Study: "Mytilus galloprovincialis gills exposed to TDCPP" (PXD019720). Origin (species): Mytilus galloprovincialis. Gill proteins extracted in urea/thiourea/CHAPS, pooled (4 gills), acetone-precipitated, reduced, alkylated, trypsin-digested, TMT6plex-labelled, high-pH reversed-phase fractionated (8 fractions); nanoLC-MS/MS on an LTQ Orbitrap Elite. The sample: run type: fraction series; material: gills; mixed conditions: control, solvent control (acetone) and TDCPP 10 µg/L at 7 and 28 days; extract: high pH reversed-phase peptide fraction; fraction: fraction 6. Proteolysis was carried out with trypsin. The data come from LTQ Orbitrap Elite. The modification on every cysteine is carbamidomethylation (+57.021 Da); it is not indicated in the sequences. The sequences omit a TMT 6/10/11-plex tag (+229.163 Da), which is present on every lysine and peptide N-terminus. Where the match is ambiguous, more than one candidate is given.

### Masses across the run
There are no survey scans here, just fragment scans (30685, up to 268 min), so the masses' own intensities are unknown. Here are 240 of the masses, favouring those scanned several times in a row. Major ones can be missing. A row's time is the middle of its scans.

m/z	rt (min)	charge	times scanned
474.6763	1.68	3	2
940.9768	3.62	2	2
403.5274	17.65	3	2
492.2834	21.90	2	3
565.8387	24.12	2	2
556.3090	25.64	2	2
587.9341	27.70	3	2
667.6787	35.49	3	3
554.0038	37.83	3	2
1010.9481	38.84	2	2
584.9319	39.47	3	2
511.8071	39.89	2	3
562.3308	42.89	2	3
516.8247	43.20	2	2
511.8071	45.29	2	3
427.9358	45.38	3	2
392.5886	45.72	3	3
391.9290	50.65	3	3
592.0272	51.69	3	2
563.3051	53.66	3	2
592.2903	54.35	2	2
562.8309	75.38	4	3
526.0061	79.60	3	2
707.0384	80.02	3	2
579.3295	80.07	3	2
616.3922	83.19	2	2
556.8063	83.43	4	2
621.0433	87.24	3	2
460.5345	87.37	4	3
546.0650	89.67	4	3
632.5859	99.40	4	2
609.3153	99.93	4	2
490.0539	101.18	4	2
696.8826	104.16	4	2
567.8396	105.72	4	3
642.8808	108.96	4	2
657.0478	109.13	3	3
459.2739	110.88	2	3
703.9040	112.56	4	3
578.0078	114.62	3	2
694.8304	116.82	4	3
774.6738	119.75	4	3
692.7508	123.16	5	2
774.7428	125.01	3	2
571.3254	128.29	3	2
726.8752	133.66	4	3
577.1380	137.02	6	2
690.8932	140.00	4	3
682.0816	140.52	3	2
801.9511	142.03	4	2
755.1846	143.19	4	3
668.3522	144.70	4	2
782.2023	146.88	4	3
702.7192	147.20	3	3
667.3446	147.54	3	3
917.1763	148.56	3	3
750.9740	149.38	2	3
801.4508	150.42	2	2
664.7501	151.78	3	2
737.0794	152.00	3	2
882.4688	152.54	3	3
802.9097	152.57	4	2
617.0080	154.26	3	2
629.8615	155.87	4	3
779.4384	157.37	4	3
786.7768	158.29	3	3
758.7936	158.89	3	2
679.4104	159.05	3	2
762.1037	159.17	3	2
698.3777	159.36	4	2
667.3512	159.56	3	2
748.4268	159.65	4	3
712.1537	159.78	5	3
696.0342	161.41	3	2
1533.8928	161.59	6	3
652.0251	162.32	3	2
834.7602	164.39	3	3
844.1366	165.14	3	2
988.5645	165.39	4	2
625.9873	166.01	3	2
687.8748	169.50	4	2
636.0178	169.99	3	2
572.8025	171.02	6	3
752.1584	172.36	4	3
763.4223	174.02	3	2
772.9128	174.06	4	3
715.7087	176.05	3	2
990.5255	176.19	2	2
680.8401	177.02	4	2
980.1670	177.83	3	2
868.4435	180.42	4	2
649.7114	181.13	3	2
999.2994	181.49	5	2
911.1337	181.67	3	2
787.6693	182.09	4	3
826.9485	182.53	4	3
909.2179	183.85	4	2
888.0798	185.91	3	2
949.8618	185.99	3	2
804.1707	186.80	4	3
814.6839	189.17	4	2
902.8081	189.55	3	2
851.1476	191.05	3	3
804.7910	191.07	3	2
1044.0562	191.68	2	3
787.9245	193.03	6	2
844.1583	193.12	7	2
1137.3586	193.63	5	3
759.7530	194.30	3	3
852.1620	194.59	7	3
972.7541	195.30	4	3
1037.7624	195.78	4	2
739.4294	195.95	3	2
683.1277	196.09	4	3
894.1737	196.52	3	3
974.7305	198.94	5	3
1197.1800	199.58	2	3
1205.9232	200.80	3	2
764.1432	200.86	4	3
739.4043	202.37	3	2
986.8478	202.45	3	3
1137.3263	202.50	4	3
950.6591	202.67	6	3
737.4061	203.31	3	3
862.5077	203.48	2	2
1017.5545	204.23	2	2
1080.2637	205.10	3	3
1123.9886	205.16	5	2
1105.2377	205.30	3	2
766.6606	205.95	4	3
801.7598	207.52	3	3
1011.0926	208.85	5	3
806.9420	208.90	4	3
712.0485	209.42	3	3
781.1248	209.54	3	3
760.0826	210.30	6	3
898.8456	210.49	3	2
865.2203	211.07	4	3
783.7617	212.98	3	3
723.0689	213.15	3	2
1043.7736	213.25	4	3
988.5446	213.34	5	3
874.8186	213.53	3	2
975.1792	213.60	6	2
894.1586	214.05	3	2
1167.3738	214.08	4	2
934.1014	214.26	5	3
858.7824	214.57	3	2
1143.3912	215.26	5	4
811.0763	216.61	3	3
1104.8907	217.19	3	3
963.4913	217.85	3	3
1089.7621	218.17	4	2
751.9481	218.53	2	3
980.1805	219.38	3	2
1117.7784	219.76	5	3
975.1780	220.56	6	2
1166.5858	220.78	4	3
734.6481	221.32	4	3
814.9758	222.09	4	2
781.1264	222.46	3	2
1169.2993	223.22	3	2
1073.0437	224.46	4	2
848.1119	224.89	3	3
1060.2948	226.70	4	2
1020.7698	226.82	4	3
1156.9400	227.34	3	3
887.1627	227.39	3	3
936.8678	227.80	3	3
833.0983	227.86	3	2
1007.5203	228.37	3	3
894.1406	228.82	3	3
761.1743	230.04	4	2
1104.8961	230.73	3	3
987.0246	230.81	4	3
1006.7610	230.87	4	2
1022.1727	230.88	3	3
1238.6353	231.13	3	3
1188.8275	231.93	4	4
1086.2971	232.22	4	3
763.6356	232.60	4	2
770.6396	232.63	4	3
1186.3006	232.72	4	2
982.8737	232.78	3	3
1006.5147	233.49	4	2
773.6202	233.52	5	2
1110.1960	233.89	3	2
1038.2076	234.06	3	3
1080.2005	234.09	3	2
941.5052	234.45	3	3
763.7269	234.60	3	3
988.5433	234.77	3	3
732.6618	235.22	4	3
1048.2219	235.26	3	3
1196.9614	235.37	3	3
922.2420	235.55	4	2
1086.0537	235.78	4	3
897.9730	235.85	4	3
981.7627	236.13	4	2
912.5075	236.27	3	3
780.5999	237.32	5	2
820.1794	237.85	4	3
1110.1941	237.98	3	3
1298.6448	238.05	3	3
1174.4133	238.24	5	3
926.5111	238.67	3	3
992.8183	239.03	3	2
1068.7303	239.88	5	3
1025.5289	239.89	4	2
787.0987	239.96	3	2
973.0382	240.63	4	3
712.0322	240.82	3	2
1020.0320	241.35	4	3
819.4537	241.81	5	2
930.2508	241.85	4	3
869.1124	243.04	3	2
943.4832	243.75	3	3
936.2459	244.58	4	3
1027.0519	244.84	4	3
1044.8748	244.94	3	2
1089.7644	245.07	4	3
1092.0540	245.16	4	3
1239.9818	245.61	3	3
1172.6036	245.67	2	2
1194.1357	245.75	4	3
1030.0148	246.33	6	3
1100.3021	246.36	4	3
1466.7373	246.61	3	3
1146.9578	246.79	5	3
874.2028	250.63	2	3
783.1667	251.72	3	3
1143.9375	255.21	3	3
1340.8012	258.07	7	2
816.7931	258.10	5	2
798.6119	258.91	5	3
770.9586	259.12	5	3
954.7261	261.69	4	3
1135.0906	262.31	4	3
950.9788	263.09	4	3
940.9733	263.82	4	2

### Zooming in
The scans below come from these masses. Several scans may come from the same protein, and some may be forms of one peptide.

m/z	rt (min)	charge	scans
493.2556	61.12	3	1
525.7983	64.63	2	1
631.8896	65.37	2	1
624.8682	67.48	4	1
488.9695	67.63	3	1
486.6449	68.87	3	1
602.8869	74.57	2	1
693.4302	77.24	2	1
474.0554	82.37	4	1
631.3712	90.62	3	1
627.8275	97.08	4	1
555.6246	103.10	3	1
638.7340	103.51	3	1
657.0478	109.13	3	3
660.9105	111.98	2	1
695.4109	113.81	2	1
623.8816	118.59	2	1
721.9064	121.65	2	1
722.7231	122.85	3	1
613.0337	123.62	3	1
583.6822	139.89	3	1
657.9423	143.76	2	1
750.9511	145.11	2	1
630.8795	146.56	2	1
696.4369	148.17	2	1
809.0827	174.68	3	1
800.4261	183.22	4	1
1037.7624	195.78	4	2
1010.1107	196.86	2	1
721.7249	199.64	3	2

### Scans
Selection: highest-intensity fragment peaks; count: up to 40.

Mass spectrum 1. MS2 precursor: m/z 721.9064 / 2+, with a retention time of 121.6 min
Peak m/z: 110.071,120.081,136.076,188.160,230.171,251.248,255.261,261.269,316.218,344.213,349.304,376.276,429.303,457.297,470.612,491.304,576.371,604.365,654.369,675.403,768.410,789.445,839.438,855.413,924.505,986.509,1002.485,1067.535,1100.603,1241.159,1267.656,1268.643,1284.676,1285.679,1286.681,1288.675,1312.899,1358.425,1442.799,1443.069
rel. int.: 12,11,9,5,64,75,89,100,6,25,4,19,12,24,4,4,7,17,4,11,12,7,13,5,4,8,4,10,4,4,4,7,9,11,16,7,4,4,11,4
Candidates:
1. NLFANYDK 0.99
Source protein: Nesprin-1 (MGAL_10B092269, A0A8B6GHV0)
Fragment ions: 376.28 [y1]; 491.30 [y2]; 654.37 [y3]; 768.41 [y4]; 839.44 [y5]; 986.51 [y6]; 344.21 [b1]; 457.30 [b2]; 604.37 [b3]; 675.40 [b4]; 789.45 [b5]; 1067.54 [b7]; 316.22 [a1]; 429.30 [a2]; 576.37 [a3]; 1442.80 [prec]; 120.08 [immonium F]; 136.08 [immonium Y]; 230.17 [intact tag]

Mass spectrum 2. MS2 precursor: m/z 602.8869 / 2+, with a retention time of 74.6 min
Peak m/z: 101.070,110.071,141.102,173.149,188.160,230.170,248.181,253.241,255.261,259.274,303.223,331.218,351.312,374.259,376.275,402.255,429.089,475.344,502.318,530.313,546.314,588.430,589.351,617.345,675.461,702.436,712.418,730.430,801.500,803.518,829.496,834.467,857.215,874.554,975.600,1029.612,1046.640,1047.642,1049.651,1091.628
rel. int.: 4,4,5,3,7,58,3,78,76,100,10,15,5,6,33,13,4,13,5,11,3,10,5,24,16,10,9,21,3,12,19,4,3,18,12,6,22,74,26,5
Candidates:
1. TAQSLVK 0.99
Source protein: Nesprin-1 (MGAL_10B092269, A0A8B6GHV0)
Fragment ions: 376.28 [y1]; 475.34 [y2]; 588.43 [y3]; 675.46 [y4]; 803.52 [y5]; 874.55 [y6]; 331.22 [b1]; 402.26 [b2]; 530.31 [b3]; 617.35 [b4]; 730.43 [b5]; 829.50 [b6]; 712.42 [b5-H2O]; 303.22 [a1]; 374.26 [a2]; 502.32 [a3]; 589.35 [a4]; 702.44 [a5]; 801.50 [a6]; 101.07 [immonium Q]; 230.17 [intact tag]

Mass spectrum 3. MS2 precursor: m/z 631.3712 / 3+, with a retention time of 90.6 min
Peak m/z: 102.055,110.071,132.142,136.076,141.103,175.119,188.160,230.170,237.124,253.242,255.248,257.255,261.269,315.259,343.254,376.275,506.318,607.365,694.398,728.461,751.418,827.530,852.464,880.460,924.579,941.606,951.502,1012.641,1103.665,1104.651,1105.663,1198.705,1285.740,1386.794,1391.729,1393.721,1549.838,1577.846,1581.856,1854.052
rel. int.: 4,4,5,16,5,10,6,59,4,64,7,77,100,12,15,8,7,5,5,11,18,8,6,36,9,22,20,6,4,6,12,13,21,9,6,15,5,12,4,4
Candidates:
1. LYTSGEAPVNVKR 0.99
Source protein: glutamate--tRNA ligase (MGAL_10B036714, A0A8B6CIW3)
Fragment ions: 175.12 [y1]; 941.61 [y6]; 1012.64 [y7]; 1198.71 [y9]; 1285.74 [y10]; 1386.79 [y11]; 1549.84 [y12]; 343.25 [b1]; 506.32 [b2]; 607.37 [b3]; 694.40 [b4]; 751.42 [b5]; 880.46 [b6]; 951.50 [b7]; 728.46 [y4-NH3]; 827.53 [y5-NH3]; 924.58 [y6-NH3]; 315.26 [a1]; 852.46 [a6]; 102.06 [immonium E]; 136.08 [immonium Y]; 230.17 [intact tag]

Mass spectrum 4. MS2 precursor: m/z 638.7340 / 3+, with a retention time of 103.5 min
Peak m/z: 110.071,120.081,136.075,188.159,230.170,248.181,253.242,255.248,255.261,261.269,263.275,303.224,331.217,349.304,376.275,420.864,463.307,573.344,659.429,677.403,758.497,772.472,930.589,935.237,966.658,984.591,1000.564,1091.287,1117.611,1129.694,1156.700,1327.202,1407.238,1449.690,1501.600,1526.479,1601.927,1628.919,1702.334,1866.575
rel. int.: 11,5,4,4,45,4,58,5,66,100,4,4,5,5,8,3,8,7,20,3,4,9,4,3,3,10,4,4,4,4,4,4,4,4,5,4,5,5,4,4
Candidates:
1. TIEKPEVPVSK 0.99
Source protein: Neurabin (MGAL_10B001781, A0A8B6DH68)
Fragment ions: 376.28 [y1]; 463.31 [y2]; 659.43 [y4]; 758.50 [y5]; 984.59 [y7]; 331.22 [b1]; 573.34 [b3]; 1156.70 [b6]; 303.22 [a1]; 230.17 [intact tag]

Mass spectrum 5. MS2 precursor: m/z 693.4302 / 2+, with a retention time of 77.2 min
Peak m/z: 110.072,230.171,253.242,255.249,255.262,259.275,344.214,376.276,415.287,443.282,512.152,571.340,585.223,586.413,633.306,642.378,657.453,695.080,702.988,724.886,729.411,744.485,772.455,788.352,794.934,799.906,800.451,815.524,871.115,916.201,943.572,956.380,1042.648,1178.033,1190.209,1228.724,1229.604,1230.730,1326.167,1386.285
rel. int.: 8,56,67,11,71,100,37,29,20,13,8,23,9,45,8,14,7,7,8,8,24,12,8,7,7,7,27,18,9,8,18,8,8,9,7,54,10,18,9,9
Candidates:
1. NVQASAPIK 0.99
Source protein: Nesprin-1 (MGAL_10B092269, A0A8B6GHV0)
Fragment ions: 376.28 [y1]; 586.41 [y3]; 657.45 [y4]; 744.49 [y5]; 815.52 [y6]; 943.57 [y7]; 1042.65 [y8]; 344.21 [b1]; 443.28 [b2]; 571.34 [b3]; 642.38 [b4]; 729.41 [b5]; 800.45 [b6]; 415.29 [a2]; 772.46 [a6]; 230.17 [intact tag]

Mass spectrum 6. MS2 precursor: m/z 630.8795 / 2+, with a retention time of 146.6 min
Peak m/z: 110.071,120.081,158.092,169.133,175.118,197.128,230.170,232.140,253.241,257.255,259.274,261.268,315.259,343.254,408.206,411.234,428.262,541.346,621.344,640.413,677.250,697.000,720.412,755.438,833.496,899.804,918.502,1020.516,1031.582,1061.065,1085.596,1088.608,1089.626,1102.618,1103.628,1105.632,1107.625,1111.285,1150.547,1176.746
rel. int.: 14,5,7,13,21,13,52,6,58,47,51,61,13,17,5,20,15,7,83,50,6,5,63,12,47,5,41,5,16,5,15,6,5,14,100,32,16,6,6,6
Candidates:
1. LYDVLPVGR 0.99
Source protein: 2,4-dienoyl-CoA reductase, mitochondrial (MGAL_10B013943, A0A8B6F3D1)
Fragment ions: 175.12 [y1]; 232.14 [y2]; 428.26 [y4]; 541.35 [y5]; 640.41 [y6]; 755.44 [y7]; 918.50 [y8]; 343.25 [b1]; 621.34 [b3]; 720.41 [b4]; 833.50 [b5]; 158.09 [y1-NH3]; 411.23 [y4-NH3]; 315.26 [a1]; 169.13 [internal-PV-CO]; 197.13 [internal-PV]; 230.17 [intact tag]

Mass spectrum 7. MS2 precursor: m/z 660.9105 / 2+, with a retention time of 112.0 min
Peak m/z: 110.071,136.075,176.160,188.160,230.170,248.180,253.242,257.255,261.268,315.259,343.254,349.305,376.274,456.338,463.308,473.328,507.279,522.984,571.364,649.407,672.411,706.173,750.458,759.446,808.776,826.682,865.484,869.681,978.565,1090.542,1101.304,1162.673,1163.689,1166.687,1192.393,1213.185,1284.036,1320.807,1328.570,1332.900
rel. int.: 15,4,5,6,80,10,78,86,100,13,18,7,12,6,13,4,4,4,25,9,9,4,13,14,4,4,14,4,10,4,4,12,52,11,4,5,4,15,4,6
Candidates:
1. LLDTSVSK 0.99
Source protein: Neurabin (MGAL_10B001781, A0A8B6DH68)
Fragment ions: 376.27 [y1]; 463.31 [y2]; 649.41 [y4]; 750.46 [y5]; 865.48 [y6]; 978.57 [y7]; 343.25 [b1]; 456.34 [b2]; 571.36 [b3]; 672.41 [b4]; 759.45 [b5]; 315.26 [a1]; 1320.81 [prec]; 230.17 [intact tag]

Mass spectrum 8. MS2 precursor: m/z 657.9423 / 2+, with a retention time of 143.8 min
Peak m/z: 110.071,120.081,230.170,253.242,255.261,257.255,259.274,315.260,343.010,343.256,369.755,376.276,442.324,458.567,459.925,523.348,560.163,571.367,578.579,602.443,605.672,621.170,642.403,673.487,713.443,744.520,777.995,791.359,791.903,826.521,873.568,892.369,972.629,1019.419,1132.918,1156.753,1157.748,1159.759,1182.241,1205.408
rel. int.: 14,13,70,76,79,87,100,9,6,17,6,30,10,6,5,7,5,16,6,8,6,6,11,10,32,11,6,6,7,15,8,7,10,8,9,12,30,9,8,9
Candidates:
1. IVEAALLK 0.95
Source protein: SUN domain-containing protein 1/2 (MGAL_10B065561, A0A8B6HKT2)
Fragment ions: 376.28 [y1]; 602.44 [y3]; 673.49 [y4]; 744.52 [y5]; 873.57 [y6]; 972.63 [y7]; 343.26 [b1]; 442.32 [b2]; 571.37 [b3]; 642.40 [b4]; 713.44 [b5]; 826.52 [b6]; 315.26 [a1]; 230.17 [intact tag]

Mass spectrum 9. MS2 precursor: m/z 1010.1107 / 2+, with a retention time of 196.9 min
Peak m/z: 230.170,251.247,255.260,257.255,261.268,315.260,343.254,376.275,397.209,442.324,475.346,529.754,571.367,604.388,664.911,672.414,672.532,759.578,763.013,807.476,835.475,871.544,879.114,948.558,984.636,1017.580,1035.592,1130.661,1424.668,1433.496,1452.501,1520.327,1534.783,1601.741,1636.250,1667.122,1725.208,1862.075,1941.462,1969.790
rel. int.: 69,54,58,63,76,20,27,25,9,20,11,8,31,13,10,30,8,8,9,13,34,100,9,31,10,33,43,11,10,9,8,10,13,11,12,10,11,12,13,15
Candidates:
1. IVETYISIPGLEVK 0.99
Source protein: CS domain-containing protein (MGAL_10B087262, A0A8B6DHH4)
Fragment ions: 376.28 [y1]; 475.35 [y2]; 604.39 [y3]; 871.54 [y6]; 984.64 [y7]; 343.25 [b1]; 442.32 [b2]; 571.37 [b3]; 672.41 [b4]; 835.48 [b5]; 948.56 [b6]; 1035.59 [b7]; 1017.58 [b7-H2O]; 1130.66 [b8-H2O]; 315.26 [a1]; 397.21 [internal-PGLE]; 230.17 [intact tag]

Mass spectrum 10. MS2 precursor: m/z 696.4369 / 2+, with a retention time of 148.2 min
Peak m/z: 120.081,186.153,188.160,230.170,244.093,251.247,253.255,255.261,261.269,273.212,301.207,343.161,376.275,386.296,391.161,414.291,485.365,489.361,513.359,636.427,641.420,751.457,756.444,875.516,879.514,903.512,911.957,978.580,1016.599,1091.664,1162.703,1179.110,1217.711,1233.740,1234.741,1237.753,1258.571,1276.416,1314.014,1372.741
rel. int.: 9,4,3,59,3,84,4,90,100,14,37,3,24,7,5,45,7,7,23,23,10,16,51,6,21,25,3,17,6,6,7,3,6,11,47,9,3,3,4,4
Candidates:
1. ALVQDFIK 0.99
Source protein: Protein TBATA (MGAL_10B048686, A0A8B6BVV3)
Fragment ions: 376.28 [y1]; 489.36 [y2]; 636.43 [y3]; 751.46 [y4]; 879.51 [y5]; 978.58 [y6]; 1091.66 [y7]; 301.21 [b1]; 414.29 [b2]; 513.36 [b3]; 641.42 [b4]; 756.44 [b5]; 903.51 [b6]; 1016.60 [b7]; 273.21 [a1]; 386.30 [a2]; 485.37 [a3]; 875.52 [a6]; 244.09 [internal-QD]; 343.16 [internal-VQD]; 391.16 [internal-QDF]; 120.08 [immonium F]; 230.17 [intact tag]

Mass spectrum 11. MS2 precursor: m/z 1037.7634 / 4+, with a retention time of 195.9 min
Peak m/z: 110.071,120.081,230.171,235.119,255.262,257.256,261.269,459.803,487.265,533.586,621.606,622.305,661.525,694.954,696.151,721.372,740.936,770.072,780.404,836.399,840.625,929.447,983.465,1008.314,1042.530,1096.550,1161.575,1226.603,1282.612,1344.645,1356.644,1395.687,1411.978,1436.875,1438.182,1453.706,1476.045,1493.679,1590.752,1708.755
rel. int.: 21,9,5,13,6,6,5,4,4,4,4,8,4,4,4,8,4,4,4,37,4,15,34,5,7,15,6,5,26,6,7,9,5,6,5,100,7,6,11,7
Candidates:
1. DNYVDFIEGLPHANTPEVFGLHPNAEIGYYTQAAR 0.90
Source protein: Dynein heavy chain, axonemal (MGAL_10B089675, A0A8B6FDU3)
Fragment ions: 929.45 [y8]; 1042.53 [y9]; 1356.64 [y12]; 1453.71 [y13]; 1590.75 [y14]; 622.31 [b3]; 721.37 [b4]; 836.40 [b5]; 983.47 [b6]; 1096.55 [b7]; 1282.61 [b9]; 1395.69 [b10]; 235.12 [internal-PH]; 110.07 [immonium H]; 120.08 [immonium F]; 230.17 [intact tag]

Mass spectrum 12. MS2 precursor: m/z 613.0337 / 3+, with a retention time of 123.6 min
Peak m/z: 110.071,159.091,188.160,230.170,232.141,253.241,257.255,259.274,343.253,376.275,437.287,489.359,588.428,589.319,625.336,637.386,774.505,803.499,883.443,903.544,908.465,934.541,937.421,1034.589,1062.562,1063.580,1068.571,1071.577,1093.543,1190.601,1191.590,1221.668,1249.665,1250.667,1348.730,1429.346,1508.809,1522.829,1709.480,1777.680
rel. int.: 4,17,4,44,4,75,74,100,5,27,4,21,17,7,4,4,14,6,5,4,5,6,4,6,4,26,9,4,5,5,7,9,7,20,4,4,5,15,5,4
Candidates:
1. KSEMEWVIK 0.99
Source protein: Heterogeneous nuclear ribonucleoprotein F/H (MGAL_10B079349, A0A8B6DV60)
Fragment ions: 376.28 [y1]; 489.36 [y2]; 588.43 [y3]; 774.51 [y4]; 903.54 [y5]; 1034.59 [y6]; 1250.67 [y8]; 803.50 [b3]; 934.54 [b4]; 1063.58 [b5]; 1249.67 [b6]; 625.34 [b6++]; 1348.73 [b7]; 1221.67 [a6]; 159.09 [immonium W]; 230.17 [intact tag]

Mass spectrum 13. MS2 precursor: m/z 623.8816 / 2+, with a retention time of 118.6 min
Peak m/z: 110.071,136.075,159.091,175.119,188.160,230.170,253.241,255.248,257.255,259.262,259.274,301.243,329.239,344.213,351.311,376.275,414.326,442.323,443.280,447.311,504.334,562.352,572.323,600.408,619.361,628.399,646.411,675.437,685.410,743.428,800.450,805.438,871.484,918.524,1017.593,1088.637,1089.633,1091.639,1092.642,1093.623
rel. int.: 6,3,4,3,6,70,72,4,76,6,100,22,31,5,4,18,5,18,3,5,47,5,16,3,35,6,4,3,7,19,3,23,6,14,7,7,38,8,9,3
Candidates:
1. VIWN(+0.98)GAK 0.99
Source protein: Methenyltetrahydrofolate synthase domain-containing protein (MGAL_10B085656, A0A8B6HRA5)
Fragment ions: 376.28 [y1]; 447.31 [y2]; 504.33 [y3]; 619.36 [y4]; 805.44 [y5]; 918.52 [y6]; 329.24 [b1]; 442.32 [b2]; 628.40 [b3]; 743.43 [b4]; 800.45 [b5]; 871.48 [b6]; 301.24 [a1]; 414.33 [a2]; 600.41 [a3]; 159.09 [immonium W]; 230.17 [intact tag]

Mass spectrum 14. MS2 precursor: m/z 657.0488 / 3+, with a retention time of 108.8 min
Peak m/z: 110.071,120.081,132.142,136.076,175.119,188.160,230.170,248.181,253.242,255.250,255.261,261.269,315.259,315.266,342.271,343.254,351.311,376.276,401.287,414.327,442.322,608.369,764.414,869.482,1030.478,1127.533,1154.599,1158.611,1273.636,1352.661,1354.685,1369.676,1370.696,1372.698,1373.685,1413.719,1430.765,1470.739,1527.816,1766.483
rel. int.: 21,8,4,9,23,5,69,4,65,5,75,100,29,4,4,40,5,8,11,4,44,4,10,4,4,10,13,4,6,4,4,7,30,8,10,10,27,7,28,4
Candidates:
1. IVPPEGCNKDILR 0.90
Source protein: Methenyltetrahydrofolate synthase domain-containing protein (MGAL_10B085656, A0A8B6HRA5)
Fragment ions: 175.12 [y1]; 401.29 [y3]; 1430.77 [y10]; 1527.82 [y11]; 764.41 [y11++]; 343.25 [b1]; 442.32 [b2]; 315.26 [a1]; 414.33 [a2]; 230.17 [intact tag]

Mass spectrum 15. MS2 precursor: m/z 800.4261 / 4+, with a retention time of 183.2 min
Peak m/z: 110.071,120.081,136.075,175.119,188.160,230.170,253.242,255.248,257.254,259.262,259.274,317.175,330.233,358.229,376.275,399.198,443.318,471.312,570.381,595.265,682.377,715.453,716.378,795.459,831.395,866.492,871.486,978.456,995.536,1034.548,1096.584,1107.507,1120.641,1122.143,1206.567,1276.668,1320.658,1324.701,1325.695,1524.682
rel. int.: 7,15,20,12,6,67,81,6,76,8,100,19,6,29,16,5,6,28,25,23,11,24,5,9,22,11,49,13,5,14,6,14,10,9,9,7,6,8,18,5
Candidates:
1. QIVWDYIEKNDLVEFPRPCYR 0.90
Source protein: Methenyltetrahydrofolate synthase domain-containing protein (MGAL_10B085656, A0A8B6HRA5)
Fragment ions: 175.12 [y1]; 595.27 [y4]; 358.23 [b1]; 471.31 [b2]; 570.38 [b3]; 871.49 [b5]; 1034.55 [b6]; 1276.67 [b8]; 831.40 [y6-NH3]; 978.46 [y7-NH3]; 1107.51 [y8-NH3]; 1206.57 [y9-NH3]; 330.23 [a1]; 443.32 [a2]; 716.38 [internal-EKND]; 120.08 [immonium F]; 136.08 [immonium Y]; 230.17 [intact tag]

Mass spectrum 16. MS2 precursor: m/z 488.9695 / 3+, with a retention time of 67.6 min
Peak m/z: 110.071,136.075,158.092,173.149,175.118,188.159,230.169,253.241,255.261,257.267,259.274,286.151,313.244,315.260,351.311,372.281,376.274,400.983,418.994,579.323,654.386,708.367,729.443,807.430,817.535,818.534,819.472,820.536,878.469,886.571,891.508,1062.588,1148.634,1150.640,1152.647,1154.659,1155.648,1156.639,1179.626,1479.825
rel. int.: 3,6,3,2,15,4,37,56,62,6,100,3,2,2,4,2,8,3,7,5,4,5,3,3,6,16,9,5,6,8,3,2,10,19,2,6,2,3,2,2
Candidates:
1. KAVEYIQR 0.90
Source protein: PDZ domain-containing protein (MGAL_10B071208, A0A8B6CR17)
Fragment ions: 175.12 [y1]; 579.32 [y4]; 708.37 [y5]; 807.43 [y6]; 878.47 [y7]; 886.57 [b4]; 158.09 [y1-NH3]; 286.15 [y2-NH3]; 136.08 [immonium Y]; 230.17 [intact tag]

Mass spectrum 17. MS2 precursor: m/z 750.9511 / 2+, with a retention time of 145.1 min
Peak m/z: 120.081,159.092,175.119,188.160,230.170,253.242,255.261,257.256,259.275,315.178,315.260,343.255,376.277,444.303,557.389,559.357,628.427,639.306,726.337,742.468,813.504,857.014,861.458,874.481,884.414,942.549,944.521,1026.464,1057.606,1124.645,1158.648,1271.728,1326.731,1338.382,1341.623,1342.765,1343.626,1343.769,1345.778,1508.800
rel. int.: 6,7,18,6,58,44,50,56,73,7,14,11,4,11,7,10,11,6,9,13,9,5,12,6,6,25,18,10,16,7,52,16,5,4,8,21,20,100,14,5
Candidates:
1. ITIANAELSLAR 0.99
Source protein: Tetratricopeptide repeat protein 21B (MGAL_10B001144, A0A8B6C4R0)
Fragment ions: 175.12 [y1]; 559.36 [y5]; 944.52 [y9]; 1057.61 [y10]; 1158.65 [y11]; 343.26 [b1]; 444.30 [b2]; 557.39 [b3]; 628.43 [b4]; 742.47 [b5]; 813.50 [b6]; 942.55 [b7]; 1124.65 [b9-H2O]; 315.26 [a1]; 230.17 [intact tag]
Looks chimeric with: YMDSWNLVSR (2+), giving 639.31 [b3]; 726.34 [b4]; 861.46 [y7]; 1026.46 [b6]

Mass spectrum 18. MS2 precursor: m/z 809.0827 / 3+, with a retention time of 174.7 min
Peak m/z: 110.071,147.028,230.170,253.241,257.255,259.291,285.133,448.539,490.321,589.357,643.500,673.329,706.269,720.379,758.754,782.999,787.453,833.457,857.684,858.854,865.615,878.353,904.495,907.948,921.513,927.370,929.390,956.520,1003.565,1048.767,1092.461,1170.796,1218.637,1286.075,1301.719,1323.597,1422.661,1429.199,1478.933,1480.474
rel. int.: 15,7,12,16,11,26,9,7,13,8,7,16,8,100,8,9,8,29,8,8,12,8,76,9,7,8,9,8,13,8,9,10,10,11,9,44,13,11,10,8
Candidates:
1. FLDDIAVVGGENGVHFTYSR 0.90
Source protein: Heterogeneous nuclear ribonucleoprotein F/H (MGAL_10B079349, A0A8B6DV60)
Fragment ions: 673.33 [y5]; 1323.60 [y12]; 1422.66 [y13]; 490.32 [b2]; 720.38 [b4]; 833.46 [b5]; 904.50 [b6]; 1003.57 [b7]; 285.13 [internal-HF]; 110.07 [immonium H]; 230.17 [intact tag]

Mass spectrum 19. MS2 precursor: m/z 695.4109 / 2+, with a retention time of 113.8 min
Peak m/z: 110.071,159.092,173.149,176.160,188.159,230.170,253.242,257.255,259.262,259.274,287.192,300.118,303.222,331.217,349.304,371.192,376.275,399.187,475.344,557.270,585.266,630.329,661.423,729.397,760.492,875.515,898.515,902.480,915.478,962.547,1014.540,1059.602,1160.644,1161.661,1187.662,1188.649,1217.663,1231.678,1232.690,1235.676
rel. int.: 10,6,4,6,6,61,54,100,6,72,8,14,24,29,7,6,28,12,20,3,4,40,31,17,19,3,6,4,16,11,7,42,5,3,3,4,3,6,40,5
Candidates:
1. TPSDVWVK 0.99
Source protein: Ig-like domain-containing protein (MGAL_10B037132, A0A8B6DZ33)
Fragment ions: 376.28 [y1]; 475.34 [y2]; 661.42 [y3]; 760.49 [y4]; 875.52 [y5]; 962.55 [y6]; 1059.60 [y7]; 331.22 [b1]; 630.33 [b4]; 729.40 [b5]; 915.48 [b6]; 1014.54 [b7]; 303.22 [a1]; 300.12 [internal-PSD]; 399.19 [internal-PSDV]; 585.27 [internal-PSDVW]; 159.09 [immonium W]; 230.17 [intact tag]

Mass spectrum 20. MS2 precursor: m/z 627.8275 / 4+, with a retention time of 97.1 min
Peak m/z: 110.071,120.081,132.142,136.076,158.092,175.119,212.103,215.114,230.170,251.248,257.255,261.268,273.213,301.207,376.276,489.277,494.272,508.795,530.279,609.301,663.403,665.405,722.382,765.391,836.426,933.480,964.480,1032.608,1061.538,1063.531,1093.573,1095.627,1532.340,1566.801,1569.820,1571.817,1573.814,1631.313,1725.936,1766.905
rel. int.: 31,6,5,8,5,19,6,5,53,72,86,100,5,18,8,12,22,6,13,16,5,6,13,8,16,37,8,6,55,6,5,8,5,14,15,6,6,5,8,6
Candidates:
1. ANDEKHTYSAPNIDAFTR 0.99
Source protein: Cadherin-like beta-sandwich-like domain-containing protein (MGAL_10B076900, A0A8B6DQ01)
Fragment ions: 175.12 [y1]; 494.27 [y4]; 609.30 [y5]; 722.38 [y6]; 836.43 [y7]; 933.48 [y8]; 301.21 [b1]; 530.28 [b3]; 508.80 [b5++]; 158.09 [y1-NH3]; 273.21 [a1]; 110.07 [immonium H]; 120.08 [immonium F]; 136.08 [immonium Y]; 230.17 [intact tag]

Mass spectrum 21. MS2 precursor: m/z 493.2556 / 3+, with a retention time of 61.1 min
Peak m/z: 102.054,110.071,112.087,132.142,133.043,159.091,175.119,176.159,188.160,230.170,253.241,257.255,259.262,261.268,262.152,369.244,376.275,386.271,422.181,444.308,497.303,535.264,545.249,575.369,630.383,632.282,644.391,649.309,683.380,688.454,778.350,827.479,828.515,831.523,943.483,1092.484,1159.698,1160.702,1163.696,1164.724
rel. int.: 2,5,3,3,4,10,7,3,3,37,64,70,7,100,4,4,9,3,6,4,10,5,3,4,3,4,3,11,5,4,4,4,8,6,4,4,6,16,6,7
Candidates:
1. RQWENLCSR 0.99
Source protein: Nesprin-1 (MGAL_10B092269, A0A8B6GHV0)
Fragment ions: 175.12 [y1]; 262.15 [y2]; 422.18 [y3]; 535.26 [y4]; 649.31 [y5]; 778.35 [y6]; 1092.48 [y8]; 386.27 [b1]; 632.28 [y5-NH3]; 497.30 [b2-NH3]; 683.38 [b3-NH3]; 102.05 [immonium E]; 112.09 [immonium R-NH3]; 133.04 [immonium C(cam)]; 159.09 [immonium W]; 230.17 [intact tag]

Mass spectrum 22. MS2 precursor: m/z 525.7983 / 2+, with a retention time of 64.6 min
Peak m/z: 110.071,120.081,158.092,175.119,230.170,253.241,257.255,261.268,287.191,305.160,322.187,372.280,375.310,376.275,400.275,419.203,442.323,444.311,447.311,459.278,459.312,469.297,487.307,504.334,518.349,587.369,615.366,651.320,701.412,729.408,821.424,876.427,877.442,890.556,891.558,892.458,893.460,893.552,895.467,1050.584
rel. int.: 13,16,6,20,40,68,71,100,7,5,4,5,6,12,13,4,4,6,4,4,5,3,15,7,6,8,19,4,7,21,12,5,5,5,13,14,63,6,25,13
Candidates:
1. GLSQNFR 0.99
Source protein: Nesprin-1 (MGAL_10B092269, A0A8B6GHV0)
Fragment ions: 175.12 [y1]; 322.19 [y2]; 651.32 [y5]; 287.19 [b1]; 400.28 [b2]; 487.31 [b3]; 615.37 [b4]; 729.41 [b5]; 158.09 [y1-NH3]; 305.16 [y2-NH3]; 419.20 [y3-NH3]; 469.30 [b3-H2O]; 372.28 [a2]; 459.31 [a3]; 587.37 [a4]; 701.41 [a5]; 1050.58 [prec]; 120.08 [immonium F]; 230.17 [intact tag]

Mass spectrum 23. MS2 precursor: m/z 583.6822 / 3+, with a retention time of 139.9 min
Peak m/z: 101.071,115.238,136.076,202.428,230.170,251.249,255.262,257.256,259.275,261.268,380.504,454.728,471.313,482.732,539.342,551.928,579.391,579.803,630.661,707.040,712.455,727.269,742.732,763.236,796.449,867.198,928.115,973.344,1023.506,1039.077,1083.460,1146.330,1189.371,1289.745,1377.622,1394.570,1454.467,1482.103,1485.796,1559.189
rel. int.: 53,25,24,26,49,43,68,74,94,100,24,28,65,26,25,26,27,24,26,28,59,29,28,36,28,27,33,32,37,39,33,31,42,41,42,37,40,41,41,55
Candidates:
1. IQLQQLQEYK 0.90
Source protein: Dynactin 1 (MGAL_10B052977, A0A8B6EGU4)
Fragment ions: 539.34 [y2]; 796.45 [y4]; 471.31 [b2]; 712.46 [b4]; 101.07 [immonium Q]; 136.08 [immonium Y]; 230.17 [intact tag]

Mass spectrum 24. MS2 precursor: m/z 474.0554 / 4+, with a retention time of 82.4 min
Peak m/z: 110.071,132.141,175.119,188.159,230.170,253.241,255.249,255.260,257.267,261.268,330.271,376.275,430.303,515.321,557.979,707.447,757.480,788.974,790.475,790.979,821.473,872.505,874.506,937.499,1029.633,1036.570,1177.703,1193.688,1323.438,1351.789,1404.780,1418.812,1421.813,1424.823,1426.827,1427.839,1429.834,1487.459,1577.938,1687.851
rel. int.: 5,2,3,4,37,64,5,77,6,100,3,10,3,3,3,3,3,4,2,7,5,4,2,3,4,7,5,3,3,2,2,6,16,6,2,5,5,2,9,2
Candidates:
1. KIVDDMKK 0.55
Source protein: Elongation factor 1-delta (MGAL_10B031759, A0A8B6E013), if the peptide is right
Fragment ions: 376.28 [y1]; 1193.69 [y6]; 1029.63 [b5]; 515.32 [b5++]; 230.17 [intact tag]

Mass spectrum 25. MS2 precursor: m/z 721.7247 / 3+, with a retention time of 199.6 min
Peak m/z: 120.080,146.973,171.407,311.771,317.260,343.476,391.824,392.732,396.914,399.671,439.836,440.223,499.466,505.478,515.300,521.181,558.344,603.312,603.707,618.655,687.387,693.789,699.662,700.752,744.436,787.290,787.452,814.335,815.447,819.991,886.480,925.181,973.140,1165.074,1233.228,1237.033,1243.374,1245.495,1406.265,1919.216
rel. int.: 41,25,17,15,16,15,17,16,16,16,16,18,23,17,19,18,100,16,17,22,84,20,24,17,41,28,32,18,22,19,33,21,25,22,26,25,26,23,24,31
Candidates:
1. TNLEQAFSVAESQLGIAR 0.90
Source protein: Nesprin-1 (MGAL_10B092269, A0A8B6GHV0)
Fragment ions: 744.44 [y7]; 558.34 [b3]; 687.39 [b4]; 815.45 [b5]; 886.48 [b6]; 787.45 [a5]; 120.08 [immonium F]

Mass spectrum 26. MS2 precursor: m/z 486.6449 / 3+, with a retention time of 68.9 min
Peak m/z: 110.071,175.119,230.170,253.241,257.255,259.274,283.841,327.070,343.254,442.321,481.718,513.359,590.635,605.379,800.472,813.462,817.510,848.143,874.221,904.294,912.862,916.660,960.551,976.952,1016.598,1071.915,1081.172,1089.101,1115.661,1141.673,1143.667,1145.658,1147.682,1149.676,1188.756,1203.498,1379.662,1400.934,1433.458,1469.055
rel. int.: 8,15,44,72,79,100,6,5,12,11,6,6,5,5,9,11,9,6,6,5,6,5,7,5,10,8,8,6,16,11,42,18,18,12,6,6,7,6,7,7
Candidates:
1. IVAQGDKIR 0.99
Source protein: a variant or close relative of glutamate--tRNA ligase (MGAL_10B036714, A0A8B6CIW3)
Fragment ions: 175.12 [y1]; 817.51 [y5]; 1016.60 [y7]; 1115.66 [y8]; 343.25 [b1]; 442.32 [b2]; 513.36 [b3]; 813.46 [b6]; 800.47 [y5-NH3]; 230.17 [intact tag]

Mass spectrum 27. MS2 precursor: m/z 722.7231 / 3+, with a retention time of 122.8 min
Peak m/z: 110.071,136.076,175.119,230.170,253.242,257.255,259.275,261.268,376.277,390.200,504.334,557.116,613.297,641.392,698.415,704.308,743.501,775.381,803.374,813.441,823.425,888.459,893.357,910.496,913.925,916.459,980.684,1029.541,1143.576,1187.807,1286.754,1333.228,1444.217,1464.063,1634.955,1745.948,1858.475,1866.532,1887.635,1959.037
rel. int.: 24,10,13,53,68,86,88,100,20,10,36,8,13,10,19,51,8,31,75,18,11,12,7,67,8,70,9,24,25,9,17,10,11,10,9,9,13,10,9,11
Candidates:
1. CGPCVLLNIPDGHQK 0.99
Source protein: glutamate--tRNA ligase (MGAL_10B036714, A0A8B6CIW3)
Fragment ions: 376.28 [y1]; 504.33 [y2]; 641.39 [y3]; 698.42 [y4]; 813.44 [y5]; 910.50 [y6]; 390.20 [b1]; 704.31 [b4]; 803.37 [b5]; 916.46 [b6]; 1029.54 [b7]; 1143.58 [b8]; 775.38 [a5]; 888.46 [a6]; 110.07 [immonium H]; 230.17 [intact tag]

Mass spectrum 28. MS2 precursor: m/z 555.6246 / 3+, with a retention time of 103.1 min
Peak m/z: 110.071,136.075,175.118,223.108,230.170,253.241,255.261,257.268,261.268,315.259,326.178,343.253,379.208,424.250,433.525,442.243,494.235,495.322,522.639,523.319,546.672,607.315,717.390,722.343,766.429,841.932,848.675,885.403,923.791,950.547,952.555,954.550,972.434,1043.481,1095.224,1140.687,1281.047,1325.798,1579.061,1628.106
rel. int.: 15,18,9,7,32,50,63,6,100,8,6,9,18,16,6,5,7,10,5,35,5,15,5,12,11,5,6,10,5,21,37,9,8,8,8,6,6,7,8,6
Candidates:
1. HGVVASYDIDGFR 0.99
Source protein: DUF1330 domain-containing protein (MGAL_10B028716, A0A8B6EC95)
Fragment ions: 175.12 [y1]; 379.21 [y3]; 494.24 [y4]; 607.32 [y5]; 722.34 [y6]; 885.40 [y7]; 972.43 [y8]; 1043.48 [y9]; 424.25 [b2]; 523.32 [b3]; 495.32 [a3]; 110.07 [immonium H]; 136.08 [immonium Y]; 230.17 [intact tag]

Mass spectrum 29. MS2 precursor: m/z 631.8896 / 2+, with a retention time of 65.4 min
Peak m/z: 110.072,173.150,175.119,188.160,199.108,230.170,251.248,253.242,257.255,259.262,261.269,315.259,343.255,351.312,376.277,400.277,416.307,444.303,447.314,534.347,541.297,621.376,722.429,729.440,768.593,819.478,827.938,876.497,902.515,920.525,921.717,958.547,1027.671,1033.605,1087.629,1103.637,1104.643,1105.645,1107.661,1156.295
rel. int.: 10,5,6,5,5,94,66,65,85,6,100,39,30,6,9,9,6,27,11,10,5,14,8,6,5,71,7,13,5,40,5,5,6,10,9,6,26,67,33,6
Candidates:
1. ITPTSSAK 0.99
Source protein: CW-type domain-containing protein (MGAL_10B024921, A0A8B6FBD8)
Fragment ions: 376.28 [y1]; 447.31 [y2]; 534.35 [y3]; 621.38 [y4]; 722.43 [y5]; 819.48 [y6]; 920.53 [y7]; 343.26 [b1]; 444.30 [b2]; 729.44 [b5]; 902.52 [y7-H2O]; 315.26 [a1]; 416.31 [a2]; 230.17 [intact tag]

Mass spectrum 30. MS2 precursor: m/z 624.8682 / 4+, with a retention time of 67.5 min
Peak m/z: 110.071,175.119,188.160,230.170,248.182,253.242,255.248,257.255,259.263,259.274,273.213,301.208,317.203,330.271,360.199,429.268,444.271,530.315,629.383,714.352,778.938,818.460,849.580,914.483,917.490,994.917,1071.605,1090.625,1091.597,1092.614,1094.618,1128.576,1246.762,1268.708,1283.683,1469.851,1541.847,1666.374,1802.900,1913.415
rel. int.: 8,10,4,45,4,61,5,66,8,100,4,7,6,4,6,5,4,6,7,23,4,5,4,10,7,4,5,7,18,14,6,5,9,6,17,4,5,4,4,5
Candidates:
1. AQTVKINPDKPQENAR 0.99
Source protein: Methenyltetrahydrofolate synthase domain-containing protein (MGAL_10B085656, A0A8B6HRA5)
Fragment ions: 175.12 [y1]; 360.20 [y3]; 714.35 [y6]; 1071.61 [y7]; 1283.68 [y9]; 301.21 [b1]; 429.27 [b2]; 530.32 [b3]; 629.38 [b4]; 273.21 [a1]; 230.17 [intact tag]

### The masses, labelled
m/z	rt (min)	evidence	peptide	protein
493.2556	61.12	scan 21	RQWENLCSR	Nesprin-1 (A0A8B6GHV0)
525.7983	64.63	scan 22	GLSQNFR	Nesprin-1 (A0A8B6GHV0)
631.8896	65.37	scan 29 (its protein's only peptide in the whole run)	ITPTSSAK	CW-type domain-containing protein (A0A8B6FBD8) (rests on one peptide)
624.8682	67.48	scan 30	AQTVKINPDKPQENAR	Methenyltetrahydrofolate synthase domain-containing protein (A0A8B6HRA5)
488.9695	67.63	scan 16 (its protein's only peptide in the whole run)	KAVEYIQR	PDZ domain-containing protein (A0A8B6CR17) (rests on one peptide)
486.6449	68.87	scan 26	IVAQGDKIR	a variant or close relative of glutamate--tRNA ligase (A0A8B6CIW3)
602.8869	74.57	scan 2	TAQSLVK	Nesprin-1 (A0A8B6GHV0)
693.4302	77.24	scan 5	NVQASAPIK	Nesprin-1 (A0A8B6GHV0)
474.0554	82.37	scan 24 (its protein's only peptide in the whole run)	KIVDDMKK (uncertain)	Elongation factor 1-delta (A0A8B6E013), if the peptide is right (rests on one peptide)
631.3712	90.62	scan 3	LYTSGEAPVNVKR	glutamate--tRNA ligase (A0A8B6CIW3)
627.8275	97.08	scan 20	ANDEKHTYSAPNIDAFTR	Cadherin-like beta-sandwich-like domain-containing protein (A0A8B6DQ01)
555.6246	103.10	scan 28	HGVVASYDIDGFR	DUF1330 domain-containing protein (A0A8B6EC95)
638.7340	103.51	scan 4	TIEKPEVPVSK	Neurabin (A0A8B6DH68)
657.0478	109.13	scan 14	IVPPEGCNKDILR	Methenyltetrahydrofolate synthase domain-containing protein (A0A8B6HRA5)
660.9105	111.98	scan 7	LLDTSVSK	Neurabin (A0A8B6DH68)
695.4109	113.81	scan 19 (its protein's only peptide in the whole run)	TPSDVWVK	Ig-like domain-containing protein (A0A8B6DZ33) (rests on one peptide)
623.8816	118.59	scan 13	VIWN(+0.98)GAK	Methenyltetrahydrofolate synthase domain-containing protein (A0A8B6HRA5)
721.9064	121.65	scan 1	NLFANYDK	Nesprin-1 (A0A8B6GHV0)
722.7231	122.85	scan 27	CGPCVLLNIPDGHQK	glutamate--tRNA ligase (A0A8B6CIW3)
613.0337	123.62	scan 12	KSEMEWVIK	Heterogeneous nuclear ribonucleoprotein F/H (A0A8B6DV60)
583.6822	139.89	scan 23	IQLQQLQEYK	Dynactin 1 (A0A8B6EGU4)
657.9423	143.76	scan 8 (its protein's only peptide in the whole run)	IVEAALLK	SUN domain-containing protein 1/2 (A0A8B6HKT2) (rests on one peptide)
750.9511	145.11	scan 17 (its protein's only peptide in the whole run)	ITIANAELSLAR	Tetratricopeptide repeat protein 21B (A0A8B6C4R0) (rests on one peptide)
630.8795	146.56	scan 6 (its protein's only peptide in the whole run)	LYDVLPVGR	2,4-dienoyl-CoA reductase, mitochondrial (A0A8B6F3D1) (rests on one peptide)
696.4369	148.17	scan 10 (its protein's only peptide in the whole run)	ALVQDFIK	Protein TBATA (A0A8B6BVV3) (rests on one peptide)
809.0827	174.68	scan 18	FLDDIAVVGGENGVHFTYSR	Heterogeneous nuclear ribonucleoprotein F/H (A0A8B6DV60)
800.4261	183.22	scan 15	QIVWDYIEKNDLVEFPRPCYR	Methenyltetrahydrofolate synthase domain-containing protein (A0A8B6HRA5)
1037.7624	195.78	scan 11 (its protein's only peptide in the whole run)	DNYVDFIEGLPHANTPEVFGLHPNAEIGYYTQAAR	Dynein heavy chain, axonemal (A0A8B6FDU3) (rests on one peptide)
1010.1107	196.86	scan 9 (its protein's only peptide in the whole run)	IVETYISIPGLEVK	CS domain-containing protein (A0A8B6DHH4) (rests on one peptide)
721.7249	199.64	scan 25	TNLEQAFSVAESQLGIAR	Nesprin-1 (A0A8B6GHV0)

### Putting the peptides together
- Scans 1, 2, 5, 21, 22 and 25: 6 peptides of Nesprin-1 (MGAL_10B092269, A0A8B6GHV0). These scans cover residues 258-275, 561-568, 779-785, 1020-1028, 1525-1531 and 1547-1555 of its 2602 residues.
- Scans 3, 26 and 27: 3 peptides of glutamate--tRNA ligase (MGAL_10B036714, A0A8B6CIW3) or of its close relatives.
- Scans 4 and 7: 2 peptides of Neurabin (MGAL_10B001781, A0A8B6DH68). These scans cover residues 478-488 and 1379-1386 of its 1738 residues.
- Scans 12 and 18: 2 peptides of Heterogeneous nuclear ribonucleoprotein F/H (MGAL_10B079349, A0A8B6DV60). These scans cover residues 42-61 and 102-110 of its 513 residues.
- Scans 13, 14, 15 and 30: 4 peptides of Methenyltetrahydrofolate synthase domain-containing protein (MGAL_10B085656, A0A8B6HRA5). These scans cover residues 24-44, 68-83, 108-120 and 473-479 of its 542 residues.